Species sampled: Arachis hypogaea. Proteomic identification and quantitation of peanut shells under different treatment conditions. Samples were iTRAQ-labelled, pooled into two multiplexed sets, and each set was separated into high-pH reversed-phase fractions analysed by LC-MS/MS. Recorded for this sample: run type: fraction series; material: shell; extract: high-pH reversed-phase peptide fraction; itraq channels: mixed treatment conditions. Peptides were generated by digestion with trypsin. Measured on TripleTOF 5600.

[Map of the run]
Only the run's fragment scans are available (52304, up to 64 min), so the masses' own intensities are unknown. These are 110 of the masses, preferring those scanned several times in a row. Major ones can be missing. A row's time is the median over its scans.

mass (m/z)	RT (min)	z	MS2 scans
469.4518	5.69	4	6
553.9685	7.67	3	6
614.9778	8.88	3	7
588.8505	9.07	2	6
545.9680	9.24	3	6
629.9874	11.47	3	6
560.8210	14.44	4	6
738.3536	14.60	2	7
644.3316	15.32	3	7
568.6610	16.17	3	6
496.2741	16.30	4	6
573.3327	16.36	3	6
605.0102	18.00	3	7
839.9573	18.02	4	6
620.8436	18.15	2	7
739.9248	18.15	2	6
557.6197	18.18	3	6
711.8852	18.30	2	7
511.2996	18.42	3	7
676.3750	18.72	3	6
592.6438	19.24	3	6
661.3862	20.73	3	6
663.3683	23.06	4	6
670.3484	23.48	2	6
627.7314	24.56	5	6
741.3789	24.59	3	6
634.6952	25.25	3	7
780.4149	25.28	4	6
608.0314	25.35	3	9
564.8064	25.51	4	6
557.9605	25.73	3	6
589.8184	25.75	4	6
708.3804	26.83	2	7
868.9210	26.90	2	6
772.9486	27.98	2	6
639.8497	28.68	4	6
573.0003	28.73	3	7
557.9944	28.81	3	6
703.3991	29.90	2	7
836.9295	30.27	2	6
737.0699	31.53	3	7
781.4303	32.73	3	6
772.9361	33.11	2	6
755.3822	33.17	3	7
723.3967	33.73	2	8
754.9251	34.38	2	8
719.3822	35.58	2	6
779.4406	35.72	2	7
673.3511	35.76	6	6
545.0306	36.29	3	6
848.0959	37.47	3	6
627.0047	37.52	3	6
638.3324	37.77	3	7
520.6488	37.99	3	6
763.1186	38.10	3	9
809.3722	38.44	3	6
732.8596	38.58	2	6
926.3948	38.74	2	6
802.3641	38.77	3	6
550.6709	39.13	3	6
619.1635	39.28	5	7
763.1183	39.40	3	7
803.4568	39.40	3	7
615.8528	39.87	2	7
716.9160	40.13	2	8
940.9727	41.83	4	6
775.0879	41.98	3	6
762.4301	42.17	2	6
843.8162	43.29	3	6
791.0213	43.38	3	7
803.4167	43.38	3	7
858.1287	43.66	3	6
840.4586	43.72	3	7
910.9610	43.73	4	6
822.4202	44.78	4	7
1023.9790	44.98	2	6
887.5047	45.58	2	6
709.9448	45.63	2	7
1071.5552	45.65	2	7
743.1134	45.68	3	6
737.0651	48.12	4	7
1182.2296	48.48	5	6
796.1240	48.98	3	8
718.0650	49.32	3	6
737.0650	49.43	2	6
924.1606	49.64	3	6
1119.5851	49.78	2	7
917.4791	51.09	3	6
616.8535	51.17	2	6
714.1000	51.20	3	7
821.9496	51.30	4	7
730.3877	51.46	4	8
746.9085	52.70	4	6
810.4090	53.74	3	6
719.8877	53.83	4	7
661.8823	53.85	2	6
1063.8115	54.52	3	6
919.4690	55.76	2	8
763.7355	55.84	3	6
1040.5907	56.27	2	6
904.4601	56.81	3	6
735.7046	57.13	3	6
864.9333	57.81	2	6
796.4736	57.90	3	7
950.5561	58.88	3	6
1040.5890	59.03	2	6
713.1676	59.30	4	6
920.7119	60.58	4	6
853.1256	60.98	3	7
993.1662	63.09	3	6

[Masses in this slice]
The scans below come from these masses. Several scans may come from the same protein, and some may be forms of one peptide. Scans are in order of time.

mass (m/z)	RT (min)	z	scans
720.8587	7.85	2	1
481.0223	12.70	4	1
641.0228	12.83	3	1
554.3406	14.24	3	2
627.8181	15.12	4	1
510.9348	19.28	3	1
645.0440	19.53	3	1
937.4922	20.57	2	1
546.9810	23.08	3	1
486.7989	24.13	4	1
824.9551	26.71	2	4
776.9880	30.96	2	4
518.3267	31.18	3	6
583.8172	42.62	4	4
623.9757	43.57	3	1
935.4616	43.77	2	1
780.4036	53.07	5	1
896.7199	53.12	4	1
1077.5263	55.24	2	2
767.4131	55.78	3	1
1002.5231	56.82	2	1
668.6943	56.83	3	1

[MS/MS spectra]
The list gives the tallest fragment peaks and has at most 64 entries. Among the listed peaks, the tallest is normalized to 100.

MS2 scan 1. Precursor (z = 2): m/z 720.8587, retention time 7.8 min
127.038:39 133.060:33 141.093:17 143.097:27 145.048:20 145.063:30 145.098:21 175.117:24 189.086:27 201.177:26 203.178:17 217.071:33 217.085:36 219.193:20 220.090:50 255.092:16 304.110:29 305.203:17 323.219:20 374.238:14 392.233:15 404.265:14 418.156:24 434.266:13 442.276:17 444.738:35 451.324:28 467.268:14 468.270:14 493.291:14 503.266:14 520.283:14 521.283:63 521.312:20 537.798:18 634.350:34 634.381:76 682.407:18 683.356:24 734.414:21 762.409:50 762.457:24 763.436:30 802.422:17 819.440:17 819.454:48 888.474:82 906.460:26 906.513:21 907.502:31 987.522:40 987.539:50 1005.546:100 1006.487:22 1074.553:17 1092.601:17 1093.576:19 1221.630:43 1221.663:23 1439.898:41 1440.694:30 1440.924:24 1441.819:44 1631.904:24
Match: [iTRAQ8plex]-SEIQGSVSESGG, 0.99
From: non-specific serine/threonine protein kinase (DS421_19g650540, A0A6B9V695)
Marked peaks:
- 1005.546: b7
- 888.474: b6-H2O
- 634.381: b3
- 521.283: b2
- 987.539: b7-H2O
- 220.090: y3
- 819.454: b5
- 1221.630: b9
- 133.060: y2
- 418.156: y5-H2O
- 802.422: b5-NH3
- 1074.553: b8-H2O
- 1092.601: b8
- 493.291: a2

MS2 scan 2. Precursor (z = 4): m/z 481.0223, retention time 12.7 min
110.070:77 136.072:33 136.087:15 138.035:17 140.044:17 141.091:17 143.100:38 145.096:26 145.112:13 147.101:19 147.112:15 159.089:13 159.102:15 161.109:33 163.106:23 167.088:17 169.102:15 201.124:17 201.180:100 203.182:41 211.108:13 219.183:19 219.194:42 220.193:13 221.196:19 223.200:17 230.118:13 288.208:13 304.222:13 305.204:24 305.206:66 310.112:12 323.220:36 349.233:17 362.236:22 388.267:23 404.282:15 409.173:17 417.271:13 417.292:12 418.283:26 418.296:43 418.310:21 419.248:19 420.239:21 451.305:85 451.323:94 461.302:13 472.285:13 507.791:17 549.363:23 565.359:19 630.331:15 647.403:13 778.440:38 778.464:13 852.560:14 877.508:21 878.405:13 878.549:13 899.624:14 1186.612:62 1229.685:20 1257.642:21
Match: [iTRAQ8plex]-LMTQVHGDAVNK[iTRAQ8plex], 0.99
From: Protein MITOFERRINLIKE 1 (Ahy_A05g021873, A0A445CYS8)
Marked peaks:
- 451.323: y1
- 110.070: Imm-H
- 1186.612: b8
- 418.296: b1
- 778.440: b4
- 877.508: b5
- 1257.642: b9
- 565.359: y2
- 507.791: b6 2+
- 647.403: y3-NH3
- 310.112: int. HGD

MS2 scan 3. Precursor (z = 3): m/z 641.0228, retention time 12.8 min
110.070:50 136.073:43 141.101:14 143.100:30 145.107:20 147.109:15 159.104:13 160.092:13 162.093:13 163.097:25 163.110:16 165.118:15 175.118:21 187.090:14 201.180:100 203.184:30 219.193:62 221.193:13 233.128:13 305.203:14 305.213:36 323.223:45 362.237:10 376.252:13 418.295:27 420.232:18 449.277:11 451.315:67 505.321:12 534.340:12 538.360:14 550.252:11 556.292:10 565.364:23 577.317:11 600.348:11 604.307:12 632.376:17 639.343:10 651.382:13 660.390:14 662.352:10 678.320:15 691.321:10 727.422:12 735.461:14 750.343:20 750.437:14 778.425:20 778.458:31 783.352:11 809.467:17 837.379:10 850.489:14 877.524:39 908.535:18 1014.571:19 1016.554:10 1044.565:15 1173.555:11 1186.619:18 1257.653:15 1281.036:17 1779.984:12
Same neutral mass as scan 2, in a different charge state and at about the same time. Recurring here: that scan's b1, b4, b5, b8, b9, y1 and y2.
Match: [iTRAQ8plex]-LMTQVHGDAVNK[iTRAQ8plex], 0.90
From: Protein MITOFERRINLIKE 1 (Ahy_A05g021873, A0A445CYS8)
Marked peaks:
- 451.315: y1
- 110.070: Imm-H
- 877.524: b5
- 305.213: cleaved tag
- 778.458: b4
- 418.295: b1
- 565.364: y2
- 1014.571: b6
- 1186.619: b8
- 632.376: b3-H2O
- 1044.565: y7
- 1257.653: b9
- 735.461: y4
- 850.489: y5

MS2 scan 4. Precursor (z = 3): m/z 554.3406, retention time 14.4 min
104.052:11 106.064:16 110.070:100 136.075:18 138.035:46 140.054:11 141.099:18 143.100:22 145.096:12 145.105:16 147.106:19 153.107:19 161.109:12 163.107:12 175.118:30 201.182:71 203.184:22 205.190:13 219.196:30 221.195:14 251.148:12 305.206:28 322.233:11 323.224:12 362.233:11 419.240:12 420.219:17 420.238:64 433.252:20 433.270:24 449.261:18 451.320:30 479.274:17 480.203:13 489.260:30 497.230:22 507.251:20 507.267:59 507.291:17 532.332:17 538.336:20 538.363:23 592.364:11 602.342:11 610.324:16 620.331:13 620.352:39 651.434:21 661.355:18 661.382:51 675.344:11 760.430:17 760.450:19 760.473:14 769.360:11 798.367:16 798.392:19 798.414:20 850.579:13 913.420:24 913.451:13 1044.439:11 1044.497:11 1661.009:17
Match: [iTRAQ8plex]-QVEVHLISK[iTRAQ8plex], 0.99
From: MLP-like protein (Ahy_B09g095629, A0A444XGA6)
Marked peaks:
- 110.070: Imm-H
- 661.382: b3
- 451.320: y1
- 433.270: b1
- 651.434: y3
- 760.450: b4
- 449.261: b5 2+
- 1661.009: prec
- 532.332: b2

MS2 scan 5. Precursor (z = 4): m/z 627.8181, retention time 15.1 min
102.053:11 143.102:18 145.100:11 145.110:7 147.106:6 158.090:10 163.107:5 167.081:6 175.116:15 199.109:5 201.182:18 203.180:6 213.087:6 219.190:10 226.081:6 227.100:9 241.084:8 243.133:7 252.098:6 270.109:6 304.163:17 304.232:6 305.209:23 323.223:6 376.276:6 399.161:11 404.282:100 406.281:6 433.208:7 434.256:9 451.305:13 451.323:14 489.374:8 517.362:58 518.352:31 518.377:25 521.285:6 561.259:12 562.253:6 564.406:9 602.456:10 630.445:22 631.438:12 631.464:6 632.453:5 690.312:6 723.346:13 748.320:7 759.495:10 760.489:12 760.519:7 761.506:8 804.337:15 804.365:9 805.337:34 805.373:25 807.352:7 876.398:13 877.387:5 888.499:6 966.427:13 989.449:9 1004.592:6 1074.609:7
Match: [iTRAQ8plex]-ESSDAGDPSGLPN[Deamidated]GEPEIK[iTRAQ8plex], 0.65 or [iTRAQ8plex]-ESSDAGDPSGLPNGEPEIK[iTRAQ8plex] at M+1, 0.05
From: Serine/threonine-protein phosphatase 6 regulatory subunit (Ahy_A04g020859, A0A445DIS0), if the peptide is right
Marked peaks under the best match:
- 451.323: y1
- 723.346: b4
- 966.427: b7
- 434.256: b1
- 564.406: y2
- 521.285: b2

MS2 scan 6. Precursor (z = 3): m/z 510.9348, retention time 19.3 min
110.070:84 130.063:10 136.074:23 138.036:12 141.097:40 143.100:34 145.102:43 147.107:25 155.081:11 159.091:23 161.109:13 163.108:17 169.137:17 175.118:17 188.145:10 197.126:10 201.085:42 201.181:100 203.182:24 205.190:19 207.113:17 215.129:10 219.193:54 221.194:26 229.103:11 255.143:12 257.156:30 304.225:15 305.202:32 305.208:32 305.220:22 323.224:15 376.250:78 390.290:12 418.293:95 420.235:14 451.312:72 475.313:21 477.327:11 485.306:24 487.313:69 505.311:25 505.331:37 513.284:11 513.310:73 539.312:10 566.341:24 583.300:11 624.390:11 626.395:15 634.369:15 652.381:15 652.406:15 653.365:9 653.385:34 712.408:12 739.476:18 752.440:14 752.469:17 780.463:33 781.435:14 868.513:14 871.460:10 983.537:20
Match: [iTRAQ8plex]-AHILEDETVEA, 0.99
From: Small ribosomal subunit protein uS5 (Ahy_A03g010797, A0A445DNJ4)
Marked peaks:
- 110.070: Imm-H
- 376.250: b1
- 513.310: b2
- 201.085: y2-H2O
- 257.156: b2 2+
- 485.306: a2
- 983.537: b6
- 739.476: b4
- 626.395: b3
- 868.513: b5

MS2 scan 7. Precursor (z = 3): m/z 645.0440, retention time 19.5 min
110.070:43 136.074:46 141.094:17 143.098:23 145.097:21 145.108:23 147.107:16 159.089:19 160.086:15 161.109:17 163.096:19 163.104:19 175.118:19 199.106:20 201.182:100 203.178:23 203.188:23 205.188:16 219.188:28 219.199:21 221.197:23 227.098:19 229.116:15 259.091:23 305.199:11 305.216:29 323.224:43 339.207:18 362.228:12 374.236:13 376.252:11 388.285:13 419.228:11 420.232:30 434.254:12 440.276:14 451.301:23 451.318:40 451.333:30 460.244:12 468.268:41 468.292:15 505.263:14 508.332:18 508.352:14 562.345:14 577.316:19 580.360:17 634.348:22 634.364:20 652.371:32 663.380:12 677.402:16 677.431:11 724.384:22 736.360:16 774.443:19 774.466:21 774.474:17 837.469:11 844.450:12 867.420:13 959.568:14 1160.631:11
Match: [iTRAQ8plex]-YPSPPLVTPPEK[iTRAQ8plex], 0.99
From: GST N-terminal domain-containing protein (Ahy_A03g011327, A0A445DQE6)
Marked peaks:
- 136.074: Imm-Y
- 468.268: b1
- 451.318: y1
- 652.371: b3
- 634.348: b3-H2O
- 774.466: y4
- 339.207: y3 2+
- 580.360: y2
- 677.402: y3
- 440.276: a1
- 959.568: b6
- 562.345: y2-H2O

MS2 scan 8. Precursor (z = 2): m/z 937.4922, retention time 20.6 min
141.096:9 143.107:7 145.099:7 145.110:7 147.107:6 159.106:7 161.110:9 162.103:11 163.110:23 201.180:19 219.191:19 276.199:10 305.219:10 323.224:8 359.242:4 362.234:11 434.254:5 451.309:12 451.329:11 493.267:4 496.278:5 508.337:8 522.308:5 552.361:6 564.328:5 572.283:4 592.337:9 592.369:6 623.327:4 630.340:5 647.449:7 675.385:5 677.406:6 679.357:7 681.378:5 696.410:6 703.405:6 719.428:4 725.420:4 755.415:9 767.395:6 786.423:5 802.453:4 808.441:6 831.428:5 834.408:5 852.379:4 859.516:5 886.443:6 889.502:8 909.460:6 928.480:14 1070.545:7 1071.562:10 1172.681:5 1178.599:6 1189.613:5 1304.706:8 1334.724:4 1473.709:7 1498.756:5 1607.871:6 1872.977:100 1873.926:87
Match: [iTRAQ8plex]-GMVYMEYSTGK[iTRAQ8plex], 0.80
From: DNA 3'-5' helicase (Ahy_B01g055802, A0A445AX75), if the peptide is right
Marked peaks:
- 928.480: prec-H2O 2+
- 451.309: y1
- 362.234: b1
- 592.337: b3
- 755.415: b4
- 508.337: y2
- 592.369: y3-NH3
- 886.443: b5
- 696.410: y4
- 493.267: b2

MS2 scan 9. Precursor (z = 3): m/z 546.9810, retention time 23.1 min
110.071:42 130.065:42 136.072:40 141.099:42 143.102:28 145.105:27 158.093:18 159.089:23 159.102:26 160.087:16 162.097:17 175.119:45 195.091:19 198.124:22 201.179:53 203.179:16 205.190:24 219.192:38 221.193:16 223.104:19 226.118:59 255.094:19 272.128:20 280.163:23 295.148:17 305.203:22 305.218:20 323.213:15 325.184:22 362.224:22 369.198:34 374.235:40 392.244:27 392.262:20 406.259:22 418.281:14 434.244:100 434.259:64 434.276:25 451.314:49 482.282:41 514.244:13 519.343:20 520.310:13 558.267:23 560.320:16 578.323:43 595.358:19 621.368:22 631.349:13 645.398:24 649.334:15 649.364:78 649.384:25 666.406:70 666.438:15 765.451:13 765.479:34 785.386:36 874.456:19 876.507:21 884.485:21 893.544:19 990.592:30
Match: [iTRAQ8plex]-SWAPQVAILGHR, 0.99
From: Glycosyltransferase (Ahy_B05g076789, A0A444Z4D8)
Marked peaks:
- 649.364: b3
- 666.406: y6
- 175.119: y1
- 578.323: b2
- 110.071: Imm-H
- 482.282: y4
- 765.479: y7
- 369.198: y3
- 990.592: y9
- 392.244: b1
- 649.384: y6-NH3
- 159.089: Imm-W
- 621.368: a3
- 325.184: int. PQV
- 876.507: y8-NH3
- 874.456: b5
- 595.358: y5
- 893.544: y8
- 158.093: y1-NH3
- 295.148: y2-NH3
- 560.320: b2-H2O
- 631.349: b3-H2O

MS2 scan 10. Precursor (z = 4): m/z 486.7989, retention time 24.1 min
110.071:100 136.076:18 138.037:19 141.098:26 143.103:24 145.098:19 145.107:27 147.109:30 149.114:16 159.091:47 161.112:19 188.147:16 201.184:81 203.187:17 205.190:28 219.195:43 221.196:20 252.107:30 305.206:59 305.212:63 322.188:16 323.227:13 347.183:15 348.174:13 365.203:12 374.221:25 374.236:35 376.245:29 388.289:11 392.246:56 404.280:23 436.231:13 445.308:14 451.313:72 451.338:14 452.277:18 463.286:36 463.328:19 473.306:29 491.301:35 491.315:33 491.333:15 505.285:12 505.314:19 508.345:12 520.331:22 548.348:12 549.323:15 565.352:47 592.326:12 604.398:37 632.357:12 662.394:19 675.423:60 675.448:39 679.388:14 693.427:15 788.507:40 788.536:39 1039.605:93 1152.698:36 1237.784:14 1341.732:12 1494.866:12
Match: [iTRAQ8plex]-SVIALHNLINNK[iTRAQ8plex], 0.99
From: MPN domain-containing protein (Ahy_A07g031978, A0A445C5K9)
Marked peaks:
- 110.071: Imm-H
- 1039.605: b7
- 451.313: y1
- 675.423: b4
- 392.246: b1
- 565.352: y2
- 788.507: b5
- 604.398: b3
- 1152.698: b8
- 463.286: b6 2+
- 491.315: b2
- 473.306: b2-H2O
- 662.394: y9-NH3 2+
- 679.388: y3

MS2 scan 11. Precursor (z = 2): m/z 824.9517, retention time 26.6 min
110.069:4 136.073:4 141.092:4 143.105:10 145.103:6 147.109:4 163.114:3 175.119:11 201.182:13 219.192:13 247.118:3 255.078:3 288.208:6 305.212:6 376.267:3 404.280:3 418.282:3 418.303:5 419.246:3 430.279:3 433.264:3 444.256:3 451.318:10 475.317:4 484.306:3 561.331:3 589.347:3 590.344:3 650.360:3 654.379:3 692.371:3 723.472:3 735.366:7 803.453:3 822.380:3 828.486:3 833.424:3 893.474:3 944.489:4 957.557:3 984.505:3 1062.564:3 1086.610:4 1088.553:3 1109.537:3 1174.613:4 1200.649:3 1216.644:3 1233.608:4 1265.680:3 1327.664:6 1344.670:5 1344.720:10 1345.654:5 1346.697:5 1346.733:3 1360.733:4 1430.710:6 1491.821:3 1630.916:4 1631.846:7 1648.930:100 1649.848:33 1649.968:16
Match: [iTRAQ8plex]-QQMEGLALGLER, 0.65
From: Glycosyltransferase (Ahy_B05g076789, A0A444Z4D8), if the peptide is right
Marked peaks:
- 175.119: y1
- 305.212: cleaved tag
- 1216.644: y11
- 1062.564: b7
- 692.371: b3
- 561.331: b2
- 433.264: b1
- 828.486: y8

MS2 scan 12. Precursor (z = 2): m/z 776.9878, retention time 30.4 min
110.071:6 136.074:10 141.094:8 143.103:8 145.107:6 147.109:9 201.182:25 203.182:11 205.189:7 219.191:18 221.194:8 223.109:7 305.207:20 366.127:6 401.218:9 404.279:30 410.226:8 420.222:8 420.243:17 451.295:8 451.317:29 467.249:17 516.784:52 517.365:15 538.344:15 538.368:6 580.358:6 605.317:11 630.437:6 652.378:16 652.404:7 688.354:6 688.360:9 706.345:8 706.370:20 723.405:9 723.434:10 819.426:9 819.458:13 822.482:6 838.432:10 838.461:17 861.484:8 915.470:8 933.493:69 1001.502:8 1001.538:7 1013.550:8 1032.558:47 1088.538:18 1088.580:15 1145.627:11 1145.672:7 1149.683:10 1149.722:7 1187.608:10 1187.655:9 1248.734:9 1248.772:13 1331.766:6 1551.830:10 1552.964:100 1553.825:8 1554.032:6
Match: [iTRAQ8plex]-VLLTLEEK[iTRAQ8plex], 0.90
From: GST N-terminal domain-containing protein (Ahy_A03g011327, A0A445DQE6)
Marked peaks:
- 1552.964: prec
- 404.279: b1
- 451.317: y1
- 517.365: b2
- 580.358: y2
- 822.482: y4

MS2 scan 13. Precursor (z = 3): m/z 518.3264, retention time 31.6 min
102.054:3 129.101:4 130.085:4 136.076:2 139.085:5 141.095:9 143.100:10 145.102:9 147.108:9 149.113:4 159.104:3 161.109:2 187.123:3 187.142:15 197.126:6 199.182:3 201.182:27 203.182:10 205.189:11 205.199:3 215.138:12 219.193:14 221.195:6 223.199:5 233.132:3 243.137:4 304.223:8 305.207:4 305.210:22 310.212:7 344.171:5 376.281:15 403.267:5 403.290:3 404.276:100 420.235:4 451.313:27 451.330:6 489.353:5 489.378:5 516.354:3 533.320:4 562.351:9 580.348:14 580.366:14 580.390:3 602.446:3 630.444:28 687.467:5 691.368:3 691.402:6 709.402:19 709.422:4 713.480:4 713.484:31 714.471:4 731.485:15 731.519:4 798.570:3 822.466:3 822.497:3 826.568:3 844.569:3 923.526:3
The same neutral mass as scan 12, in a different charge state. Recurring here: that scan's b1, y1, y2 and y4.
Match: [iTRAQ8plex]-VLLTLEEK[iTRAQ8plex], 0.99
From: GST N-terminal domain-containing protein (Ahy_A03g011327, A0A445DQE6)
Marked peaks:
- 404.276: b1
- 713.484: b4-H2O
- 630.444: b3
- 451.313: y1
- 305.210: cleaved tag
- 709.402: y3
- 187.142: int. LT-CO
- 731.485: b4
- 376.281: a1
- 580.366: y2
- 215.138: int. LT
- 562.351: y2-H2O
- 691.402: y3-H2O
- 197.126: int. LT-H2O
- 489.378: a2
- 602.446: a3
- 822.497: y4
- 102.054: Imm-E
- 923.526: y5
- 844.569: b5
- 826.568: b5-H2O

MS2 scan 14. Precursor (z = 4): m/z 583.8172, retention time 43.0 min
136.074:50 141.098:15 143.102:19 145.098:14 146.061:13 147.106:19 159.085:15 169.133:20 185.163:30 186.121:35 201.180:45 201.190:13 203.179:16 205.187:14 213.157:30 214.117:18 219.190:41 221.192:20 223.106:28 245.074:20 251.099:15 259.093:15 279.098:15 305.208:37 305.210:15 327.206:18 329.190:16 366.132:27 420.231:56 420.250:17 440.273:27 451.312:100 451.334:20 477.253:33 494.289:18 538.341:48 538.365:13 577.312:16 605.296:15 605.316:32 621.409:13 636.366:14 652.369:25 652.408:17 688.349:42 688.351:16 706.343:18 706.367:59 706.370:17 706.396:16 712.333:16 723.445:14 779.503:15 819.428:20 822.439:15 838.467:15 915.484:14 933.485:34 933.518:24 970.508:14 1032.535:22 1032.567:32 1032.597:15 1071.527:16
Match: [iTRAQ8plex]-RSC[Carbamidomethyl]PQAGRPTHTGGNK[iTRAQ8plex], 0.25
From: SWIM-type domain-containing protein (Ahy_B06g085446, A0A444YUJ8), if the peptide is right
Marked peaks:
- 451.312: y1
- 933.485: b5
- 305.210: cleaved tag
- 636.366: y9 2+
- 915.484: b5-H2O

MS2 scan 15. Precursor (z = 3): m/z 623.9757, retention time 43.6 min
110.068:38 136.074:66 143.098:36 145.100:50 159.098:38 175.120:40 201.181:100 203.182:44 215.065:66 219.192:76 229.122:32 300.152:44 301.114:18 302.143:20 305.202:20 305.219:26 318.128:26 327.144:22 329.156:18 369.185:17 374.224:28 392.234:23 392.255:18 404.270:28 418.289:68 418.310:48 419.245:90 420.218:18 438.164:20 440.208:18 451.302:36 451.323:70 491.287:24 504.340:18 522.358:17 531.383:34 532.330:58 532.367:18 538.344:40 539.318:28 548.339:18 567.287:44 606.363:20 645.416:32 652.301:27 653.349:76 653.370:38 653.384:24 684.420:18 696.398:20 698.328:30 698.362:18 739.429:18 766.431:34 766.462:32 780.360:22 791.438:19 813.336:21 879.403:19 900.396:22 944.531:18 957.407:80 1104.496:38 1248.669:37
Match: [iTRAQ8plex]-SFGGIFGSDMFSSAR, 0.99
From: J domain-containing protein (Ahy_A10g051127, A0A445BBP2)
Marked peaks:
- 957.407: y9
- 653.349: b4
- 567.287: y5
- 175.120: y1
- 1104.496: y10
- 766.431: b5
- 698.328: y6
- 539.318: b2
- 900.396: y8
- 420.218: y4

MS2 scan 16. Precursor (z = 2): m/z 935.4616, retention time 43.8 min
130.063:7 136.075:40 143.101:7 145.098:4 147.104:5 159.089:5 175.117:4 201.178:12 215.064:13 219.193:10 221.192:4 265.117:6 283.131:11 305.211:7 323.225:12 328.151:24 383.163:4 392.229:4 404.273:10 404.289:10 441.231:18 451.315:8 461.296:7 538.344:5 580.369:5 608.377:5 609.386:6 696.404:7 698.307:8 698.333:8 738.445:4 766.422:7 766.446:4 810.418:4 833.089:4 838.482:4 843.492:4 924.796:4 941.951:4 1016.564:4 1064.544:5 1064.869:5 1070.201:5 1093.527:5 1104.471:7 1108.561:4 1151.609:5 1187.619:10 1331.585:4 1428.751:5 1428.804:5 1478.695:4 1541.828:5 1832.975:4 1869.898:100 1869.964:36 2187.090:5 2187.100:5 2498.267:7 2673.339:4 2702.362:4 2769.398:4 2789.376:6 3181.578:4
The same neutral mass as scan 15, at another charge and at about the same time. Recurring here: scan 15's b5, y1, y6 and y10.
Match: [iTRAQ8plex]-SFGGIFGSDMFSSAR, 0.90
From: J domain-containing protein (Ahy_A10g051127, A0A445BBP2)
Marked peaks:
- 1869.898: prec
- 698.333: y6
- 1104.471: y10
- 305.211: cleaved tag
- 766.446: b5
- 175.117: y1
- 738.445: a5
- 1331.585: y13
- 1478.695: y14

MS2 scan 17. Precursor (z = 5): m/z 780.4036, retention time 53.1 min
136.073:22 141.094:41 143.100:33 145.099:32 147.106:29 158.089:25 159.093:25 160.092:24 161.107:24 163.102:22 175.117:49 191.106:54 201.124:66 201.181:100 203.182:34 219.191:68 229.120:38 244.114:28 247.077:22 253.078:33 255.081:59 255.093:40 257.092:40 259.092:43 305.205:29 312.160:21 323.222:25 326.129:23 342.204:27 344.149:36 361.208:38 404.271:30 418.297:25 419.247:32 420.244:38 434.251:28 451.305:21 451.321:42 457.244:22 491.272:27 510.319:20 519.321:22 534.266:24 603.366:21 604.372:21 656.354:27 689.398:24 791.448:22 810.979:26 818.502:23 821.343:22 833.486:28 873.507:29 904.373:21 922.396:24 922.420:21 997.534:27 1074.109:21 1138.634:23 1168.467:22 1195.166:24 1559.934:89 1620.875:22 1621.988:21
Match: [iTRAQ8plex]-N[Deamidated]NDDGTMDIDLIEAAIRDPK[iTRAQ8plex]EEIVFPTTR, 0.60 or [iTRAQ8plex]-NN[Deamidated]DDGTMDIDLIEAAIRDPK[iTRAQ8plex]EEIVFPTTR, 0.25
From: low-specificity L-threonine aldolase (Ahy_A06g027566, A0A445CP33)
Marked peaks under the best match:
- 175.117: y1
- 229.120: y4-NH3 2+
- 420.244: b1
- 833.486: y7
- 810.979: y11 2+
- 922.396: b6
- 1195.166: y18 2+
- 1138.634: y17 2+
- 1168.467: b8
- 457.244: y4-NH3
- 821.343: b5
- 1074.109: y16 2+

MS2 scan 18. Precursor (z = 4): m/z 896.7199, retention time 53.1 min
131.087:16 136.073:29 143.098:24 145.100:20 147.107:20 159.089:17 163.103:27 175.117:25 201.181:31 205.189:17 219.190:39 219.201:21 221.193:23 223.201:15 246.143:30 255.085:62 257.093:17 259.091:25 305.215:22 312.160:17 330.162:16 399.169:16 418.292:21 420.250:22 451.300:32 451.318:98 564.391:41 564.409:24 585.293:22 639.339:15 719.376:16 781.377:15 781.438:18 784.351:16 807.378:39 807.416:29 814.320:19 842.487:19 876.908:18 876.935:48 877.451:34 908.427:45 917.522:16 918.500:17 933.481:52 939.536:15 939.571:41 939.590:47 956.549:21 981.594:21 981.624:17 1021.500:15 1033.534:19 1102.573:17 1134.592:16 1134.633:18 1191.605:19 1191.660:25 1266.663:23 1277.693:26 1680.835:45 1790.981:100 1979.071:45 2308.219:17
Match: [iTRAQ8plex]-SK[iTRAQ8plex]DPNDGTEQALLSELSSFNDYLK[iTRAQ8plex], 0.90
From: GST N-terminal domain-containing protein (Ahy_A03g011327, A0A445DQE6)
Marked peaks:
- 451.318: y1
- 1680.835: b10
- 939.571: b3
- 136.073: Imm-Y
- 1277.693: y8
- 564.409: y2
- 305.215: cleaved tag
- 956.549: y5
- 842.487: y4
- 639.339: y8 2+

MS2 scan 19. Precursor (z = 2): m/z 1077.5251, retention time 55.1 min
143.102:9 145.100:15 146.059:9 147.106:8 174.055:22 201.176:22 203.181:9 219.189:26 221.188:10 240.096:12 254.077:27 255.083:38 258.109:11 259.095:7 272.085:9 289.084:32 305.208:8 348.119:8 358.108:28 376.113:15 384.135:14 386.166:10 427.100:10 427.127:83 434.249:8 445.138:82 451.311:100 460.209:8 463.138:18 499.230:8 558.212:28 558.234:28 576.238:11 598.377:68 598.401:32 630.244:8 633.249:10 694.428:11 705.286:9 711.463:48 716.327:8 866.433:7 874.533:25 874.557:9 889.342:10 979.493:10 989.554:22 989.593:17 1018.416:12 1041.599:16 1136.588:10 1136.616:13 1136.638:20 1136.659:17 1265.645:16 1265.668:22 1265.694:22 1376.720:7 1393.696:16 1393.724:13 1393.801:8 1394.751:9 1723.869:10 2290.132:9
Match: [Acetyl]-MDSSLGQQEFDYLFK[iTRAQ8plex], 0.99
From: Ras-related protein (Ahy_A03g012161, A0A445DSR7)
Marked peaks:
- 451.311: y1
- 445.138: b4-H2O
- 598.377: y2
- 711.463: y3
- 289.084: b2
- 558.234: b5-H2O
- 358.108: b3-H2O
- 874.533: y4
- 1265.668: y7
- 174.055: b1
- 989.554: y5
- 1136.638: y6
- 463.138: b4
- 376.113: b3
- 1393.724: y8
- 1018.416: b9
- 240.096: int. QE-H2O
- 576.238: b5
- 694.428: y3-NH3
- 258.109: int. QE
- 386.166: int. QQE
- 633.249: b6
- 348.119: a3
- 1376.720: y8-NH3

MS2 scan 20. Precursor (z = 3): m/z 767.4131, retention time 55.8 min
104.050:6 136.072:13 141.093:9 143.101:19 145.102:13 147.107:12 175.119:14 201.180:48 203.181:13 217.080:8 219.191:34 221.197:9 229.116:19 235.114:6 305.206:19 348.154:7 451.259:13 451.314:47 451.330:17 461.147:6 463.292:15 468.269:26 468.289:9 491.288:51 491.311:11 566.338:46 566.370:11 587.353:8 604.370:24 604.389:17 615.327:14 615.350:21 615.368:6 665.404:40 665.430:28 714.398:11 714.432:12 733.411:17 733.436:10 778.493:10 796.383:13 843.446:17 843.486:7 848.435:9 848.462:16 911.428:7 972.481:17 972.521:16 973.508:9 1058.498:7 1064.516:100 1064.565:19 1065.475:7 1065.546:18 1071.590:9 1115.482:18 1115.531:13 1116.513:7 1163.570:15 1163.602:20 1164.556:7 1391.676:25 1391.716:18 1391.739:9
Match: [iTRAQ8plex]-WIEDTDVLDMIVDK[iTRAQ8plex], 0.99
From: Serine/threonine-protein phosphatase 6 regulatory subunit (Ahy_A04g020859, A0A445DIS0)
Marked peaks:
- 1064.516: b6
- 491.288: b1
- 451.314: y1
- 566.338: y2
- 665.404: y3
- 1391.676: b9
- 604.370: b2
- 733.411: b3
- 1163.570: b7
- 463.292: a1
- 778.493: y4
- 848.435: b4
- 461.147: int. EDTD
- 104.050: Imm-M

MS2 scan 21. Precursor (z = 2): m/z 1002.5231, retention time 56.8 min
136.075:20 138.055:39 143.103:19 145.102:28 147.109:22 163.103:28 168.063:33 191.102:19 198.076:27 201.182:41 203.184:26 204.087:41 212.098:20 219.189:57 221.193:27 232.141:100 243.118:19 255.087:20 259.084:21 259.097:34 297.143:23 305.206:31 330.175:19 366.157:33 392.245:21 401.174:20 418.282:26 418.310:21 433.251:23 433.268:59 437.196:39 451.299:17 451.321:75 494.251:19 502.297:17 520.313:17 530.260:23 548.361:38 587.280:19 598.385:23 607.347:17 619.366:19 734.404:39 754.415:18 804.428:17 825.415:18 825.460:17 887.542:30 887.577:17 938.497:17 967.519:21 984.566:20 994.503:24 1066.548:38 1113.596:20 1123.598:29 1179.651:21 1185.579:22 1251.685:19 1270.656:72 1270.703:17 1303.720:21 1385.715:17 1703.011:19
Match: [iTRAQ8plex]-QSVDFNAIAFLFDGR, 0.99
From: Ubiquitin-like domain-containing protein (Ahy_A07g031648, A0A445C4N3)
Marked peaks:
- 232.141: y2
- 1270.656: y11
- 433.268: b1
- 734.404: b4
- 1066.548: b7
- 1123.598: y10
- 1179.651: b8
- 619.366: b3
- 825.415: y7
- 938.497: y8
- 520.313: b2
- 502.297: b2-H2O

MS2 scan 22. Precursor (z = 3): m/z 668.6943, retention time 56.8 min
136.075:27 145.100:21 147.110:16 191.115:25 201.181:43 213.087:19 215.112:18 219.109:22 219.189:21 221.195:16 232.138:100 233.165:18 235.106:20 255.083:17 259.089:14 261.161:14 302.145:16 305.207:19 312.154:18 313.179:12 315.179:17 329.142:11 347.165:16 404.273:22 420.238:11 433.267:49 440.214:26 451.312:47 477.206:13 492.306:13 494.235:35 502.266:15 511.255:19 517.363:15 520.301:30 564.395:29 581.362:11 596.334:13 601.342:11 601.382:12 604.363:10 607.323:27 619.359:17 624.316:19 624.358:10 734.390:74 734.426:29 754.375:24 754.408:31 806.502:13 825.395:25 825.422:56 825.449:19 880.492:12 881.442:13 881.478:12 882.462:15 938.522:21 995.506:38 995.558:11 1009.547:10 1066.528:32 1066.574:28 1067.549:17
The same neutral mass as scan 21, in a different charge state and at about the same time. Shared peaks include scan 21's b1, b2, b4, b7, y2 and y7.
Match: [iTRAQ8plex]-QSVDFNAIAFLFDGR, 0.90
From: Ubiquitin-like domain-containing protein (Ahy_A07g031648, A0A445C4N3)
Marked peaks:
- 232.138: y2
- 734.390: b4
- 825.422: y7
- 433.267: b1
- 995.506: b6
- 494.235: y4
- 1066.528: b7
- 520.301: b2
- 607.323: y5
- 754.375: y6
- 938.522: y8
- 215.112: y2-NH3
- 347.165: y3
- 492.306: a2
- 477.206: y4-NH3
- 881.478: b5
- 1009.547: y9

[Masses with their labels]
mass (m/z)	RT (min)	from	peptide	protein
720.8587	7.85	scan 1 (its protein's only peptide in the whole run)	[iTRAQ8plex]-SEIQGSVSESGG	non-specific serine/threonine protein kinase (A0A6B9V695) (rests on one peptide)
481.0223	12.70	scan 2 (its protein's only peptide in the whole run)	[iTRAQ8plex]-LMTQVHGDAVNK[iTRAQ8plex]	Protein MITOFERRINLIKE 1 (A0A445CYS8) (rests on one peptide)
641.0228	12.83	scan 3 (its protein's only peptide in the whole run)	[iTRAQ8plex]-LMTQVHGDAVNK[iTRAQ8plex]	Protein MITOFERRINLIKE 1 (A0A445CYS8) (rests on one peptide)
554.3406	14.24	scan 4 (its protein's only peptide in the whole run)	[iTRAQ8plex]-QVEVHLISK[iTRAQ8plex]	MLP-like protein (A0A444XGA6) (rests on one peptide)
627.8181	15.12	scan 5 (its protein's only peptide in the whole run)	[iTRAQ8plex]-ESSDAGDPSGLPN[Deamidated]GEPEIK[iTRAQ8plex] (uncertain)	Serine/threonine-protein phosphatase 6 regulatory subunit (A0A445DIS0), if the peptide is right (rests on one peptide)
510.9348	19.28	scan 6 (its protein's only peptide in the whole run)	[iTRAQ8plex]-AHILEDETVEA	Small ribosomal subunit protein uS5 (A0A445DNJ4) (rests on one peptide)
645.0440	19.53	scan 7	[iTRAQ8plex]-YPSPPLVTPPEK[iTRAQ8plex]	GST N-terminal domain-containing protein (A0A445DQE6)
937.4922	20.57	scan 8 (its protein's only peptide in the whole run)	[iTRAQ8plex]-GMVYMEYSTGK[iTRAQ8plex] (uncertain)	DNA 3'-5' helicase (A0A445AX75), if the peptide is right (rests on one peptide)
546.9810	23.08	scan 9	[iTRAQ8plex]-SWAPQVAILGHR	Glycosyltransferase (A0A444Z4D8)
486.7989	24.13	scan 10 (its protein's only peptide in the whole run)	[iTRAQ8plex]-SVIALHNLINNK[iTRAQ8plex]	MPN domain-containing protein (A0A445C5K9) (rests on one peptide)
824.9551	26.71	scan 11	[iTRAQ8plex]-QQMEGLALGLER (uncertain)	Glycosyltransferase (A0A444Z4D8), if the peptide is right
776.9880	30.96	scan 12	[iTRAQ8plex]-VLLTLEEK[iTRAQ8plex]	GST N-terminal domain-containing protein (A0A445DQE6)
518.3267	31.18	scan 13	[iTRAQ8plex]-VLLTLEEK[iTRAQ8plex]	GST N-terminal domain-containing protein (A0A445DQE6)
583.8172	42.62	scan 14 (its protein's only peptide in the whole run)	[iTRAQ8plex]-RSC[Carbamidomethyl]PQAGRPTHTGGNK[iTRAQ8plex] (only a guess)	SWIM-type domain-containing protein (A0A444YUJ8), if the peptide is right (rests on one peptide)
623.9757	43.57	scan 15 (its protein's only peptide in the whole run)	[iTRAQ8plex]-SFGGIFGSDMFSSAR	J domain-containing protein (A0A445BBP2) (rests on one peptide)
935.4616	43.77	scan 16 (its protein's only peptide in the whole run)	[iTRAQ8plex]-SFGGIFGSDMFSSAR	J domain-containing protein (A0A445BBP2) (rests on one peptide)
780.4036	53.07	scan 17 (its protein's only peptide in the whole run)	[iTRAQ8plex]-N[Deamidated]NDDGTMDIDLIEAAIRDPK[iTRAQ8plex]EEIVFPTTR (site uncertain)	low-specificity L-threonine aldolase (A0A445CP33) (rests on one peptide)
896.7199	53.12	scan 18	[iTRAQ8plex]-SK[iTRAQ8plex]DPNDGTEQALLSELSSFNDYLK[iTRAQ8plex]	GST N-terminal domain-containing protein (A0A445DQE6)
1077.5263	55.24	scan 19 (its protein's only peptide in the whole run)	[Acetyl]-MDSSLGQQEFDYLFK[iTRAQ8plex]	Ras-related protein (A0A445DSR7) (rests on one peptide)
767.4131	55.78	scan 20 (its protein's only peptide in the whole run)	[iTRAQ8plex]-WIEDTDVLDMIVDK[iTRAQ8plex]	Serine/threonine-protein phosphatase 6 regulatory subunit (A0A445DIS0) (rests on one peptide)
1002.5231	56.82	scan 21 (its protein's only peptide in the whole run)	[iTRAQ8plex]-QSVDFNAIAFLFDGR	Ubiquitin-like domain-containing protein (A0A445C4N3) (rests on one peptide)
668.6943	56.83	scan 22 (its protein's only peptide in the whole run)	[iTRAQ8plex]-QSVDFNAIAFLFDGR	Ubiquitin-like domain-containing protein (A0A445C4N3) (rests on one peptide)

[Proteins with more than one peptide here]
- Scans 7, 12, 13 and 18: 3 peptides of GST N-terminal domain-containing protein (Ahy_A03g011327, A0A445DQE6). These scans cover residues 77-84, 135-146 and 163-186 of its 263 residues.